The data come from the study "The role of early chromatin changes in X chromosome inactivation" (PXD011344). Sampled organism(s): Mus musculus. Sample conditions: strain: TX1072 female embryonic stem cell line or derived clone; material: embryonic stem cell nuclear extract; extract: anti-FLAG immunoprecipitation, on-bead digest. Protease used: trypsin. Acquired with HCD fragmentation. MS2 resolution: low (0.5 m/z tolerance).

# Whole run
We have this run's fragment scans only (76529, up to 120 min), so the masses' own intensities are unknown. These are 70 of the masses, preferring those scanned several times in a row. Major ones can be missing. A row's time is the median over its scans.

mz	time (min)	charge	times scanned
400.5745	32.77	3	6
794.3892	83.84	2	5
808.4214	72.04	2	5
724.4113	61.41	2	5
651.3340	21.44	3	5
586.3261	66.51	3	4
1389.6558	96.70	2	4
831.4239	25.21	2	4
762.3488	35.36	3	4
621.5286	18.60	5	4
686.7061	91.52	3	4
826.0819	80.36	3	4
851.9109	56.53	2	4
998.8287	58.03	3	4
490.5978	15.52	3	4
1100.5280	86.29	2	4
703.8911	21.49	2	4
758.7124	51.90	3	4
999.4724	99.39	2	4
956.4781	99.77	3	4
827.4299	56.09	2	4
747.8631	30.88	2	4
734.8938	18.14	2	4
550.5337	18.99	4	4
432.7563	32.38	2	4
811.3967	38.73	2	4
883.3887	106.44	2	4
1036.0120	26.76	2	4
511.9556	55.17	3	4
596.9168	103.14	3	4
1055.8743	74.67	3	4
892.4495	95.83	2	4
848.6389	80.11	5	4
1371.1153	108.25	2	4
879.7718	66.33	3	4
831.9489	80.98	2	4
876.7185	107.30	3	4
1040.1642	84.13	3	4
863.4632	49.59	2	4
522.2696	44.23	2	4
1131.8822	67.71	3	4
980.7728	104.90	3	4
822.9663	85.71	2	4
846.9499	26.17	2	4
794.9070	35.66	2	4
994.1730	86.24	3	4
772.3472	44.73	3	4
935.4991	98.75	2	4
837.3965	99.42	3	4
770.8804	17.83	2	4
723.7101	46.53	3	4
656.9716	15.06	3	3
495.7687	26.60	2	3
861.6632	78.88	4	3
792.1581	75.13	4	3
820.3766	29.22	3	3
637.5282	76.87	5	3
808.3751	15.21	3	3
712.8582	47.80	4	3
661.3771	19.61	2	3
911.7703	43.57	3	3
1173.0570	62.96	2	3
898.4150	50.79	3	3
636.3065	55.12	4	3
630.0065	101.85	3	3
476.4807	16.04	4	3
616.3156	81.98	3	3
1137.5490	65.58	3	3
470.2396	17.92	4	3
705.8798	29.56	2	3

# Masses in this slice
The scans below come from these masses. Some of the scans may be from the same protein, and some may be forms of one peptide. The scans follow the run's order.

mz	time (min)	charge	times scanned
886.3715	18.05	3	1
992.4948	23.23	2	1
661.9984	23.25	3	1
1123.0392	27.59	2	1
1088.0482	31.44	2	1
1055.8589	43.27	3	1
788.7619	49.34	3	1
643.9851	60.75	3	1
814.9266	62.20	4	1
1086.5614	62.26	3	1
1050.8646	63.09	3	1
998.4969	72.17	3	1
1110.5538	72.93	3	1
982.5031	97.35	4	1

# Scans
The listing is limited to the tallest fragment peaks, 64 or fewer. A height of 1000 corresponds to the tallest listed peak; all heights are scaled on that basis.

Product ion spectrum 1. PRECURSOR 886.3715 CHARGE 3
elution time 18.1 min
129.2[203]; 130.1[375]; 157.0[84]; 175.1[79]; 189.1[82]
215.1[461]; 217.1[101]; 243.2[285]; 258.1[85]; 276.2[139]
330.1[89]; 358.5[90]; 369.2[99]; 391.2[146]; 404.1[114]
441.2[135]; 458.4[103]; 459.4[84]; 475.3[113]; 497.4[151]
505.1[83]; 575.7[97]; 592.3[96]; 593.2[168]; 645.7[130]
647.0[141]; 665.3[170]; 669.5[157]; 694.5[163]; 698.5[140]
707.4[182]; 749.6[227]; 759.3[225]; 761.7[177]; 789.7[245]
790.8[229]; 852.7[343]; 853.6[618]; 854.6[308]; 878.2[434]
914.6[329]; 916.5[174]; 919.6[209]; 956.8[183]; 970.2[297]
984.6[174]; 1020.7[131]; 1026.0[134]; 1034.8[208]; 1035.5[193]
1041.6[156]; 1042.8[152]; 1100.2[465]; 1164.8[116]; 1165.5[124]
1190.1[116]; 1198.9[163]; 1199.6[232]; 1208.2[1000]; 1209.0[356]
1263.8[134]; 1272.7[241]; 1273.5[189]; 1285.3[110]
Possible identities: no peptide assigned

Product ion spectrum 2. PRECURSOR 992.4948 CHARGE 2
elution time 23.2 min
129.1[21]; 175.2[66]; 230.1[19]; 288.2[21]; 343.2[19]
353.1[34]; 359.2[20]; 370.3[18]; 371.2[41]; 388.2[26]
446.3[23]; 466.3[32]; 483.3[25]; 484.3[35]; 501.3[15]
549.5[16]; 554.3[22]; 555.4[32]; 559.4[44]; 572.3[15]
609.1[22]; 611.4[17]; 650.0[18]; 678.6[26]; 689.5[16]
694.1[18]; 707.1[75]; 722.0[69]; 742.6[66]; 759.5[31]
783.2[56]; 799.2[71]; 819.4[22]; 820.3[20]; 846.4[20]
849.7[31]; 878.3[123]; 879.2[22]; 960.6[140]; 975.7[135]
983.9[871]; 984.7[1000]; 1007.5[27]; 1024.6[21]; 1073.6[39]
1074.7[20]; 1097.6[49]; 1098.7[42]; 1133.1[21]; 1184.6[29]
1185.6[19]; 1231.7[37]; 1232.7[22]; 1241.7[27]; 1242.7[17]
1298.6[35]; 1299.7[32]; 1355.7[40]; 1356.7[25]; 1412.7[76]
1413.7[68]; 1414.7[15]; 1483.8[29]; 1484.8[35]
Possible identities:
  QTGTLAGGGGSHGGSAELSALR - very high, 99%
From: Angiomotin-like protein 2 (Amotl2, Q8K371)
Interpreted peaks: y1 = 175.2, b2 = 230.1, y2 = 288.2, y3 = 359.2, b4-H2O = 370.3, b4-NH3 = 371.2, b4 = 388.2, y4 = 446.3, b5-H2O = 483.3, b5-NH3 = 484.3, b5 = 501.3, b6-H2O = 554.3, b6-NH3 = 555.4, y5 = 559.4, b6 = 572.3, b7-H2O = 611.4, y15^2 = 678.6, y16^2 = 707.1, y7 = 759.5, y18^2 = 799.2, y8 = 846.4, y20^2 = 878.3, y10 = 960.6, parent-H2O^2 = 983.9, b12-NH3 = 1007.5, b12 = 1024.6, y11 = 1097.6, y11+i = 1098.7, y12 = 1184.6, y12+i = 1185.6, y13 = 1241.7, y13+i = 1242.7, y14 = 1298.6, y14+i = 1299.7, y15 = 1355.7, y15+i = 1356.7, y16 = 1412.7, y16+i = 1413.7, y17 = 1483.8

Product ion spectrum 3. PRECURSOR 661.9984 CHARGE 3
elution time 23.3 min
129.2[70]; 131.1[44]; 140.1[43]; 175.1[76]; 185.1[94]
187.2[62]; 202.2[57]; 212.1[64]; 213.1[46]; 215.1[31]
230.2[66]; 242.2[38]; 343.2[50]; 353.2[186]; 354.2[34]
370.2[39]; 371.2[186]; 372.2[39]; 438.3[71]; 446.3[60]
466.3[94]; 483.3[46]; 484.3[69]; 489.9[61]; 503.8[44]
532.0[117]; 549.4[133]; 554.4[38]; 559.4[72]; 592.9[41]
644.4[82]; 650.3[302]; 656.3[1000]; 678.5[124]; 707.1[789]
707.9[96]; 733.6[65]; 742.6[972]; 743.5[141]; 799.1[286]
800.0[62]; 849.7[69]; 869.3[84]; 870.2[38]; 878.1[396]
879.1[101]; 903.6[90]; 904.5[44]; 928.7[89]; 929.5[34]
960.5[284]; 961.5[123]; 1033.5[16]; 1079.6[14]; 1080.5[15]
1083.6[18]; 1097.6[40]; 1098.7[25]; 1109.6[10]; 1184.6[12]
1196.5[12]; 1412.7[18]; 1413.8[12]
The same neutral mass as scan 2, in a different charge state and at about the same time. Shared peaks include that scan's y10, y11, y12, y15^2, y16, y16^2, y18^2 and y20^2.
Possible identities:
  QTGTLAGGGGSHGGSAELSALR - very high, 99%
From: Angiomotin-like protein 2 (Amotl2, Q8K371)
Interpreted peaks: y1 = 175.1, a2 = 202.2, b2-H2O = 212.1, b2 = 230.2, b4-H2O = 370.2, b4-NH3 = 371.2, b4-NH3+i = 372.2, y4 = 446.3, b5-H2O = 483.3, b5-NH3 = 484.3, b12-H2O^2 = 503.8, y11^2 = 549.4, b6-H2O = 554.4, y5 = 559.4, y12^2 = 592.9, y14^2 = 650.3, parent-H2O^3 = 656.3, y15^2 = 678.5, y16^2 = 707.1, y17-H2O^2 = 733.6, y17^2 = 742.6, y18^2 = 799.1, y19^2 = 849.7, y20-H2O^2 = 869.3, y20^2 = 878.1, y9 = 903.6, y9+i = 904.5, y21^2 = 928.7, y10 = 960.5, y10+i = 961.5, y11 = 1097.6, y11+i = 1098.7, y12 = 1184.6, y16 = 1412.7, y16+i = 1413.8

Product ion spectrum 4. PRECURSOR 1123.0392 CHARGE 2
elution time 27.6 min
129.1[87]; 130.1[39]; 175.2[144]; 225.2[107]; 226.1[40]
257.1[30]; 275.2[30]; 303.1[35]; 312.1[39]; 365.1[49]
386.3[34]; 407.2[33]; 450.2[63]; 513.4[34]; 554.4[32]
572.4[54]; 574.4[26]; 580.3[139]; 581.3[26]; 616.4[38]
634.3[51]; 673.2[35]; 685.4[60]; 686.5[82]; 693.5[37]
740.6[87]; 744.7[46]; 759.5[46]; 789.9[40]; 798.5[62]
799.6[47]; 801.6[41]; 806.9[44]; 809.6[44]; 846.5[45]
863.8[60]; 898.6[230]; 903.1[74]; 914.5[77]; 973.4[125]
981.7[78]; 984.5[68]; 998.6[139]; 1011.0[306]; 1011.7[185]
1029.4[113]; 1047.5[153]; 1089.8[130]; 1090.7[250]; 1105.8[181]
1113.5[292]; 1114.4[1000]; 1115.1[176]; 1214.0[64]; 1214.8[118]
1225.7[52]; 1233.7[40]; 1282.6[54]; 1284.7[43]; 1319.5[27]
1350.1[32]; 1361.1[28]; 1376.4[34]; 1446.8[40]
Possible identities:
  HSPQPSPSSSFNEGLLPGNHR - high, 90%
From: Angiomotin-like protein 2 (Amotl2, Q8K371)
Interpreted peaks: y1 = 175.2, b2 = 225.2, y2 = 312.1, b4 = 450.2, y5 = 580.3, y5+i = 581.3, b6-H2O = 616.4, b6 = 634.3, y6 = 693.5, y8-NH3 = 846.5, y17^2 = 898.6, y19^2 = 1011.0, parent-H2O^2 = 1114.4, a12 = 1225.7

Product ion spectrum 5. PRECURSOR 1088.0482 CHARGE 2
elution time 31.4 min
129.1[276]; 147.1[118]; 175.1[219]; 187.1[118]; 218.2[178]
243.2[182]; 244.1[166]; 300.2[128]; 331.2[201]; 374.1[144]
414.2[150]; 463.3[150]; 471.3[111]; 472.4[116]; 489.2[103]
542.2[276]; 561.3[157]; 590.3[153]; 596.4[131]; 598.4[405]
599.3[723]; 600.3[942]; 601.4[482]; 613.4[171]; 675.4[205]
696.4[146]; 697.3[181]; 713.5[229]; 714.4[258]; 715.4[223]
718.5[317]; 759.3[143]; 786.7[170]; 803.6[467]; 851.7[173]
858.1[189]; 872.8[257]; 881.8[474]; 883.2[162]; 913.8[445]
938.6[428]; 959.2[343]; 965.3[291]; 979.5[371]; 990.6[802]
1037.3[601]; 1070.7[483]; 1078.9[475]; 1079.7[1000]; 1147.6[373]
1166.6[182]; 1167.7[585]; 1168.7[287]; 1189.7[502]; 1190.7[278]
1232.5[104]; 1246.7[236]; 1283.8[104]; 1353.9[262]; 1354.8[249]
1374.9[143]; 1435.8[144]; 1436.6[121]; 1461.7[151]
Possible identities:
  DALNQATSQVESKQNTELAK - very high, 99%
From: Ribosome-binding protein 1 (Rrbp1, Q99PL5)
Interpreted peaks: y1-H2O = 129.1, y1 = 147.1, b2 = 187.1, y2 = 218.2, b3 = 300.2, y3 = 331.2, b4 = 414.2, b5 = 542.2, y5 = 561.3, b6-NH3 = 596.4, b6 = 613.4, y6 = 675.4, b7-H2O = 696.4, b7-NH3 = 697.3, b7 = 714.4, y7 = 803.6, y16^2 = 881.8, y17^2 = 938.6, b18^2 = 979.5, parent-H2O^2 = 1078.9, y10 = 1147.6, y11 = 1246.7, y12 = 1374.9, y13 = 1461.7

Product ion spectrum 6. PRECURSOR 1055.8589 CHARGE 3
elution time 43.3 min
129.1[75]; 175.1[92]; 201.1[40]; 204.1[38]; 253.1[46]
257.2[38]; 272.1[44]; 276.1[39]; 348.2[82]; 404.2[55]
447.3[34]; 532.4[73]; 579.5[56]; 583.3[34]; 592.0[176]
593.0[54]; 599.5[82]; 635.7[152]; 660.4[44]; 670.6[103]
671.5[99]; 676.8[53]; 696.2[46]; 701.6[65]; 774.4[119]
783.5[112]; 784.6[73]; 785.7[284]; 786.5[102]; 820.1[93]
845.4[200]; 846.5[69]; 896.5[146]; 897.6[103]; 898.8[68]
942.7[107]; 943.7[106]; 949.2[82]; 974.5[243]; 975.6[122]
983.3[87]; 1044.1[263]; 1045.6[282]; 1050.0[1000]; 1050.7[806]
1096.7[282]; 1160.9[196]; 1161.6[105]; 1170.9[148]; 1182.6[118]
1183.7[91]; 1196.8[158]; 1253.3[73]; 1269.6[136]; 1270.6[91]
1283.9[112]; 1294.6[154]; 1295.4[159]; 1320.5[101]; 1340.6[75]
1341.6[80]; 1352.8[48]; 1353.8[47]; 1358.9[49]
Possible identities:
  IRSIEALLEAGQAQDTQASHAEANQQQTR as its M+1 isotope - very low, 30%
  IRSIEALLEAGQAQDTQ(deam)ASHAEANQQQTR - very low, 30%
  IRSIEALLEAGQAQ(deam)DTQASHAEANQQQTR - very low, 15%
From: Ribosome-binding protein 1 (Rrbp1, Q99PL5), if the peptide is right
Interpreted peaks, assuming the first: y1 = 175.1, b2-NH3 = 253.1, y2 = 276.1, y3 = 404.2, y4 = 532.4, y10^2 = 592.0, b5 = 599.5, y5 = 660.4, y6 = 774.4, b7 = 783.5, b7+i = 784.6, y14^2 = 785.7, y7 = 845.4, y7+i = 846.5, b8 = 896.5, b8+i = 897.6, y17^2 = 942.7, y8 = 974.5, y8+i = 975.6, b19-H2O^2 = 983.3, y9 = 1045.6, b10 = 1096.7, b22^2 = 1160.9, y10 = 1182.6, y10+i = 1183.7, b24^2 = 1253.3, y11 = 1269.6, y11+i = 1270.6, y24^2 = 1283.9, y12 = 1340.6, b13 = 1352.8, b13+i = 1353.8

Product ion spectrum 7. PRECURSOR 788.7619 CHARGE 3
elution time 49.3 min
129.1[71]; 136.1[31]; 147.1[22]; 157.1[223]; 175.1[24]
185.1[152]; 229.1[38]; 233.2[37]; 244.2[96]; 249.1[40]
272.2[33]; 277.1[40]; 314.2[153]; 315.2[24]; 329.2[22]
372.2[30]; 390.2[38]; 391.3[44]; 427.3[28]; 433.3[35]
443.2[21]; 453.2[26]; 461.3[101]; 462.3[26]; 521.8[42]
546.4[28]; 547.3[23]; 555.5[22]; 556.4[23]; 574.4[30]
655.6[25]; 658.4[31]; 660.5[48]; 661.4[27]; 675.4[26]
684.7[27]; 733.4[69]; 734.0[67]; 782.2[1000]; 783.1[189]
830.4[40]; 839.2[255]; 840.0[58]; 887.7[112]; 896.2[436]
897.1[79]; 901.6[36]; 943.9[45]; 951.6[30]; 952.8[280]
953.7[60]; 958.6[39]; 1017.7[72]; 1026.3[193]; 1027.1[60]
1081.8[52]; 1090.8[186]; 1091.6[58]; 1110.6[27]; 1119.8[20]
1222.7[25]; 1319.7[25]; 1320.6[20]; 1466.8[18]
Possible identities:
  AIEFLNNPPEEAPRKPGIFPK - very high, 99%
From: La-related protein 7 (Larp7, Q05CL8)
Interpreted peaks: y1-H2O = 129.1, y1 = 147.1, a2 = 157.1, b2 = 185.1, y2 = 244.2, b3 = 314.2, y3 = 391.3, b4-H2O = 443.2, b4 = 461.3, b4+i = 462.3, b5 = 574.4, y6 = 658.4, y13^2 = 733.4, y14^2 = 782.2, y15^2 = 839.2, y16^2 = 896.2, y17^2 = 952.8, y18^2 = 1026.3, y19^2 = 1090.8, y10 = 1110.6, y11-NH3 = 1222.7

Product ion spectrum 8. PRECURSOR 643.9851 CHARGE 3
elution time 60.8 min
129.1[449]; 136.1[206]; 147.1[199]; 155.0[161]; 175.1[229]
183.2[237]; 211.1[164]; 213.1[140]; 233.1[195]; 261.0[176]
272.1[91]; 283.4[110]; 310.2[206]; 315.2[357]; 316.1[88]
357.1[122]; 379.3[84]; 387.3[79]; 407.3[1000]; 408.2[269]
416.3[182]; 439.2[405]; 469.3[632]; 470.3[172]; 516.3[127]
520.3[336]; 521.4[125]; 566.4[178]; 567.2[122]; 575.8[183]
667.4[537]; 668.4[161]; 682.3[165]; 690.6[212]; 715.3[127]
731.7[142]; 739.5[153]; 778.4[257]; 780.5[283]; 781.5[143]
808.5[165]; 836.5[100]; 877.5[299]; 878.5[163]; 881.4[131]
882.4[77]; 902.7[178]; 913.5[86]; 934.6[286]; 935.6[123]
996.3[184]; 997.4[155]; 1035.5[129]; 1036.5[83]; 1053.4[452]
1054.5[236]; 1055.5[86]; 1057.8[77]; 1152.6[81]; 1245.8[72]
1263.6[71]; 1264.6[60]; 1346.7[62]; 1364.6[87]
Possible identities:
  KGEPGPPDCDGPLFLPYK - very high, 99%
From: Ribosome-binding protein 1 (Rrbp1, Q99PL5)
Interpreted peaks: y1-H2O = 129.1, imm. Y = 136.1, y1 = 147.1, y2 = 310.2, b3 = 315.2, y3 = 407.3, y3+i = 408.2, y7^2 = 439.2, b5 = 469.3, b5+i = 470.3, y9-H2O^2 = 516.3, y4 = 520.3, y4+i = 521.4, b6 = 566.4, b12^2 = 575.8, y5 = 667.4, y5+i = 668.4, y13^2 = 731.7, b8 = 778.4, y6 = 780.5, y6+i = 781.5, y15^2 = 808.5, y7 = 877.5, y7+i = 878.5, b9 = 881.4, b9+i = 882.4, y8 = 934.6, y8+i = 935.6, b10 = 996.3, b11 = 1053.4, b11+i = 1054.5, y10 = 1152.6, b13 = 1263.6, b13+i = 1264.6, y12-H2O = 1346.7, y12 = 1364.6

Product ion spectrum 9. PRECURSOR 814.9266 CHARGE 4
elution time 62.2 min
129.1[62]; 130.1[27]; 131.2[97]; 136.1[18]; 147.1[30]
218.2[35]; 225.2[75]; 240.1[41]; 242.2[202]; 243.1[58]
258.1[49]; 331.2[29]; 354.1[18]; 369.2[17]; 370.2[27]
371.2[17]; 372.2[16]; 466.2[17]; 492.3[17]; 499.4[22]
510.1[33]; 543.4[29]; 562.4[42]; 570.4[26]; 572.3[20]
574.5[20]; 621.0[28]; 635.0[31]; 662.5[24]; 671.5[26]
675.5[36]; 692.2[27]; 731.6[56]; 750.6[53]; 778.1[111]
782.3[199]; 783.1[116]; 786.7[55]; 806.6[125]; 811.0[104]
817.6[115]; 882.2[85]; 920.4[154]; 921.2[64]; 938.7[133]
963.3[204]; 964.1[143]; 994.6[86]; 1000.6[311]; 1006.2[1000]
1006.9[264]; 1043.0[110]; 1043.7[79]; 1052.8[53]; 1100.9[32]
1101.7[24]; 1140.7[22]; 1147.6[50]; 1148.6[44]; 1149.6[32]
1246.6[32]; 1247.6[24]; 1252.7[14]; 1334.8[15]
Compared with scan 5, this peptide measures about 1081.60 Da heavier. Shared peaks include that scan's y1, y2, y3, y6, y10, y11 and y17^2.
Possible identities:
  LQQENSILRDALNQATSQVESKQNTELAK - very high, 99%
From: Ribosome-binding protein 1 (Rrbp1, Q99PL5)
Interpreted peaks: y1-H2O = 129.1, y1 = 147.1, y2 = 218.2, b2-NH3 = 225.2, b2 = 242.2, y3 = 331.2, b3 = 370.2, b4 = 499.4, y5-H2O = 543.4, b11^2 = 635.0, y6 = 675.5, y13^2 = 731.6, y21^3 = 778.1, y14^2 = 782.3, y15^2 = 817.6, y25^3 = 920.4, y17^2 = 938.7, y26^3 = 963.3, y9-H2O = 1000.6, b18^2 = 1006.2, y10 = 1147.6, y10+i = 1148.6, y11 = 1246.6, y11+i = 1247.6

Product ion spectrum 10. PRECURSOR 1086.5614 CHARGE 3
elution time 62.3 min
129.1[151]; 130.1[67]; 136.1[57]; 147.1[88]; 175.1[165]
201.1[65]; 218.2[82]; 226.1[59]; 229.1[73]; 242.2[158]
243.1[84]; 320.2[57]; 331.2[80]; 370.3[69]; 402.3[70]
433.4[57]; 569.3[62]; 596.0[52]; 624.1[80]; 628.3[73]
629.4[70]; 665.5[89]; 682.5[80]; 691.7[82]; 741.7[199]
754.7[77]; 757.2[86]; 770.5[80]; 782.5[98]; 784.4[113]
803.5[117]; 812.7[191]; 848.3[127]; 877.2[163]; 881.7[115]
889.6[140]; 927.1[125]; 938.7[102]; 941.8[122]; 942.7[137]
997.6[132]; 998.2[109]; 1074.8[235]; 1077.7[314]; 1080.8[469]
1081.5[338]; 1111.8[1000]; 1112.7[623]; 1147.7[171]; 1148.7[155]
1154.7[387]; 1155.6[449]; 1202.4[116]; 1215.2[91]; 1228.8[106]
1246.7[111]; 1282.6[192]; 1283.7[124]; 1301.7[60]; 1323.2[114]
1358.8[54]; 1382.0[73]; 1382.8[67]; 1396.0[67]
Possible identities:
  LQQENSILRDALNQATSQ(deam)VESKQNTELAK - very low, 30%
  LQQENSILRDALNQ(deam)ATSQVESKQNTELAK - very low, 20%
  LQQENSILRDALNQATSQVESKQNTELAK as its M+1 isotope - very low, 15%
  LQQENSILRDALN(deam)QATSQVESKQNTELAK - very low, 15%
From: Ribosome-binding protein 1 (Rrbp1, Q99PL5), if the peptide is right
Interpreted peaks, assuming the first: y1-H2O = 129.1, y1 = 147.1, y2-NH3 = 201.1, y2 = 218.2, b2 = 242.2, y3 = 331.2, b3 = 370.3, y7^2 = 402.3, y11^2 = 624.1, b12^2 = 691.7, y14^2 = 782.5, y7 = 803.5, b14^2 = 812.7, b15^2 = 848.3, b16-H2O^2 = 889.6, b18-H2O^2 = 997.6, parent-H2O^3 = 1080.8, b20-H2O^2 = 1111.8, y10 = 1147.7, y10+i = 1148.7, y11 = 1246.7, y24^2 = 1323.2, y12-NH3 = 1358.8, b12 = 1382.0, b12+i = 1382.8

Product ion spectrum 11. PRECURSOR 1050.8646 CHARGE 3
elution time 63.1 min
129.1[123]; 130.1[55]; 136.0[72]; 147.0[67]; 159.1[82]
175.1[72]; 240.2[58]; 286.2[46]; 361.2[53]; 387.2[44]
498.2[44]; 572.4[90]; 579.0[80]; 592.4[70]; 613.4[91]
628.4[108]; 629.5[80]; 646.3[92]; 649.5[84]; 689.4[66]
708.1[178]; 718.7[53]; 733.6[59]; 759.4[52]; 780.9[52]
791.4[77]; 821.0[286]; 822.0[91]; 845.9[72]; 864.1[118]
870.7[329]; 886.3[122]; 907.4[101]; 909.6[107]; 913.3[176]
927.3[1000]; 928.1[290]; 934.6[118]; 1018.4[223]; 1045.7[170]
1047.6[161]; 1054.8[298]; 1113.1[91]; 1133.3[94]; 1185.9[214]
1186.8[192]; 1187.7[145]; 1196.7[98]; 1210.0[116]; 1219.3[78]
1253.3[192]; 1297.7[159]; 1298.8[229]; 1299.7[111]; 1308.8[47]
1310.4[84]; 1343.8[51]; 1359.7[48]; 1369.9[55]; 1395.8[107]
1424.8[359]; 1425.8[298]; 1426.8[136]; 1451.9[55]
Possible identities:
  RIPRFEEVEEEPEVIPGPPSESPGMLTK as its M+1 isotope - very low, 35%
From: U4/U6 small nuclear ribonucleoprotein Prp3 (Prpf3, Q922U1), if the peptide is right
Interpreted peaks: a1 or y1-H2O = 129.1, y1 = 147.0, y3 = 361.2, y11^2 = 572.4, b9^2 = 579.0, y6-H2O = 628.4, y6 = 646.3, y13^2 = 649.5, b11^2 = 708.1, y7 = 733.6, b13^2 = 821.0, b14^2 = 870.7, b15^2 = 927.3, y13 = 1297.7, b26^2 = 1451.9

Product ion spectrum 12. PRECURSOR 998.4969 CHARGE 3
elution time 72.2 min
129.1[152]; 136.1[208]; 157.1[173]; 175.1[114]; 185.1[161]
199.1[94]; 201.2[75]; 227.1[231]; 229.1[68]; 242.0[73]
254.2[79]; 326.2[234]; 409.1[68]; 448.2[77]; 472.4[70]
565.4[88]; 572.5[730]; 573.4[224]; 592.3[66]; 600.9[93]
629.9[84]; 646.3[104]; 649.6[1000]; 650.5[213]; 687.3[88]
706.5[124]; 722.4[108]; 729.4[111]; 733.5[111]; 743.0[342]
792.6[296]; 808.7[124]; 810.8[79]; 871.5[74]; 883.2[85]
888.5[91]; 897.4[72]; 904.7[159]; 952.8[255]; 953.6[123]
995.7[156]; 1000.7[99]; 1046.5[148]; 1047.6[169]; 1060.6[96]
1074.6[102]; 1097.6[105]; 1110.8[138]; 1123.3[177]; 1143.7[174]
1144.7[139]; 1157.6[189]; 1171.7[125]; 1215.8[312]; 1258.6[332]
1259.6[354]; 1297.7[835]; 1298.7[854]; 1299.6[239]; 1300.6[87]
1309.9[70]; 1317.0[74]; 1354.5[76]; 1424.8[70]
Possible identities:
  IPRFEEVEEEPEVIPGPPSESPGMLTK - very high, 99%
From: U4/U6 small nuclear ribonucleoprotein Prp3 (Prpf3, Q922U1)
Interpreted peaks: y1-H2O = 129.1, b9^2 = 565.4, y11^2 = 572.5, y12^2 = 600.9, b10^2 = 629.9, y6 = 646.3, y13^2 = 649.6, y7 = 733.5, b12^2 = 743.0, b13^2 = 792.6, b7 = 871.5, b15-H2O^2 = 888.5, b15^2 = 897.4, b8 = 1000.7, y10 = 1046.5, y11 = 1143.7, y11+i = 1144.7, b10 = 1258.6, y13 = 1297.7, y13+i = 1298.7

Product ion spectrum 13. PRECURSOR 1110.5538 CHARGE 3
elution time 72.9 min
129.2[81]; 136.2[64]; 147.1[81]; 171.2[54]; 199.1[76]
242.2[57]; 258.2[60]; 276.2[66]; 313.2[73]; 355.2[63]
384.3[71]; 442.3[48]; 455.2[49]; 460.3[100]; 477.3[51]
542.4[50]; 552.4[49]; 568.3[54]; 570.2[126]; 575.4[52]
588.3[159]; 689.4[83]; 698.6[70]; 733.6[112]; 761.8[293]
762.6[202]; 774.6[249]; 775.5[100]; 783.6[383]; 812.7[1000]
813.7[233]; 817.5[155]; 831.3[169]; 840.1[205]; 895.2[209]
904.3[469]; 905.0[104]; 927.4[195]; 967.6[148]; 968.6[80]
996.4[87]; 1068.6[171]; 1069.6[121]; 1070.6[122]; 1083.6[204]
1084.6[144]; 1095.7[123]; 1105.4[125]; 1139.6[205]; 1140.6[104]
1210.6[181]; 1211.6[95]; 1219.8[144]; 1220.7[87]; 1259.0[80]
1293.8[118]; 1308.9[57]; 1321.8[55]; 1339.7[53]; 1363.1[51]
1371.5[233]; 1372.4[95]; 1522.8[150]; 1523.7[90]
Possible identities:
  TPSSSQPERLPIGNTIQPSQAATFMNDAIEK as its M+1 isotope - low, 55%
  TPSSSQPERLPIGNTIQPSQ(deam)AATFMNDAIEK - very low, 15%
  TPSSSQPERLPIGN(deam)TIQPSQAATFMNDAIEK - very low, 5%
  TPSSSQPERLPIGNTIQ(deam)PSQAATFMNDAIEK - very low, 5%
From: U4/U6 small nuclear ribonucleoprotein Prp3 (Prpf3, Q922U1), if the peptide is right
Interpreted peaks, assuming the first: y1-H2O = 129.2, y1 = 147.1, a2 = 171.2, b2 = 199.1, y2 = 276.2, b4-H2O = 355.2, y4 = 460.3, b10^2 = 542.4, b6-H2O or y10^2 = 570.2, y5 = 575.4, b6 = 588.3, y6 = 689.4, b15-H2O^2 = 774.6, b15^2 = 783.6, b16^2 = 840.1, b17-H2O^2 = 895.2, b17^2 = 904.3, y8 = 967.6, y8+i = 968.6, b19^2 = 996.4, y9 = 1068.6, y9+i = 1069.6, b10 = 1083.6, b10+i = 1084.6, b21^2 = 1095.7, y10 = 1139.6, y10+i = 1140.6, y11 = 1210.6, y11+i = 1211.6, b12 = 1293.8, y12-NH3 = 1321.8, y25^2 = 1371.5, y14 = 1522.8, y14+i = 1523.7

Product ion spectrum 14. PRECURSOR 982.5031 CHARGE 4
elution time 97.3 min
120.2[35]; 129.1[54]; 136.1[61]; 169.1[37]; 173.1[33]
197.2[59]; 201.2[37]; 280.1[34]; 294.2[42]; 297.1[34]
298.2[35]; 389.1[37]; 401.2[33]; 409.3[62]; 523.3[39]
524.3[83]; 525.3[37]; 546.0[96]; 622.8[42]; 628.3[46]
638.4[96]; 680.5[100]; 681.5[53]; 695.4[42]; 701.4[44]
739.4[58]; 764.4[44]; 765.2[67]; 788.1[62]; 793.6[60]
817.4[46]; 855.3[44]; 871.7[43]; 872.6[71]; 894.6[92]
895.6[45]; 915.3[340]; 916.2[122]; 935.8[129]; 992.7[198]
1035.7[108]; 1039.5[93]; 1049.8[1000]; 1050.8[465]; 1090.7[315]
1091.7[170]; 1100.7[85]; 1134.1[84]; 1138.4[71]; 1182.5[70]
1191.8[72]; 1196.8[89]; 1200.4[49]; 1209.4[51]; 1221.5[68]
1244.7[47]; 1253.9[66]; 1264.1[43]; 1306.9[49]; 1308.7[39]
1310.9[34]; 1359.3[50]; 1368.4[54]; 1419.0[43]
Possible identities:
  REDYFGITNLVEHPAQLNPPVDNDTPVTLGVYLTK as its M+1 isotope - very low, 35%
  REDYFGITNLVEHPAQLN(deam)PPVDNDTPVTLGVYLTK - very low, 30%
  REDYFGITNLVEHPAQLNPPVDN(deam)DTPVTLGVYLTK - very low, 15%
From: U4/U6 small nuclear ribonucleoprotein Prp3 (Prpf3, Q922U1)
Interpreted peaks, assuming the first: imm. F = 120.2, imm. Y = 136.1, b3^2 = 201.2, b3 = 401.2, y4 = 524.3, y4+i = 525.3, y10^2 = 546.0, y6 = 680.5, y6+i = 681.5, b13^2 = 788.1, y7 = 793.6, y8 = 894.6, y8+i = 895.6, y17^2 = 915.3, b16^2 = 935.8, b17^2 = 992.7, b18^2 = 1049.8, y10 = 1090.7, y10+i = 1091.7, y11 = 1191.8, b22^2 = 1253.9, b11 = 1308.7, b23^2 = 1310.9, b24^2 = 1368.4, b25^2 = 1419.0

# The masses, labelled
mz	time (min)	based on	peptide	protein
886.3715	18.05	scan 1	unknown	-
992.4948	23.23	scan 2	QTGTLAGGGGSHGGSAELSALR	Amotl2
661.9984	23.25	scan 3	QTGTLAGGGGSHGGSAELSALR	Amotl2
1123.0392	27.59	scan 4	HSPQPSPSSSFNEGLLPGNHR	Amotl2
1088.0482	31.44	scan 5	DALNQATSQVESKQNTELAK	Rrbp1
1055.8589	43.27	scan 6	IRSIEALLEAGQAQDTQASHAEANQQQTR as its M+1 isotope (only a guess)	Rrbp1, if the peptide is right
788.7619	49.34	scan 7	AIEFLNNPPEEAPRKPGIFPK	Larp7
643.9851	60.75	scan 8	KGEPGPPDCDGPLFLPYK	Rrbp1
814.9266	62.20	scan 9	LQQENSILRDALNQATSQVESKQNTELAK	Rrbp1
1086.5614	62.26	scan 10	LQQENSILRDALNQATSQ(deam)VESKQNTELAK (only a guess)	Rrbp1, if the peptide is right
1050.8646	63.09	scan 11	RIPRFEEVEEEPEVIPGPPSESPGMLTK as its M+1 isotope (only a guess)	Prpf3, if the peptide is right
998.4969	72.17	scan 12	IPRFEEVEEEPEVIPGPPSESPGMLTK	Prpf3
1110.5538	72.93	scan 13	TPSSSQPERLPIGNTIQPSQAATFMNDAIEK as its M+1 isotope (uncertain)	Prpf3, if the peptide is right
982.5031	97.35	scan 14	REDYFGITNLVEHPAQLNPPVDNDTPVTLGVYLTK as its M+1 isotope (modification uncertain)	Prpf3

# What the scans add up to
- Scans 2, 3 and 4: 2 peptides of Angiomotin-like protein 2 (Amotl2, Q8K371). These scans cover residues 523-544 and 598-618 of its 772 residues.
- Scans 5, 8 and 9: 3 peptides of Ribosome-binding protein 1 (Rrbp1, Q99PL5). These scans cover residues 837-854 and 1001-1029 of its 1605 residues. Scans 6 and 10 may belong here too.
- Scans 12 and 14: 2 peptides of U4/U6 small nuclear ribonucleoprotein Prp3 (Prpf3, Q922U1). These scans cover residues 113-139 and 408-442 of its 683 residues. Scans 11 and 13 may belong here too.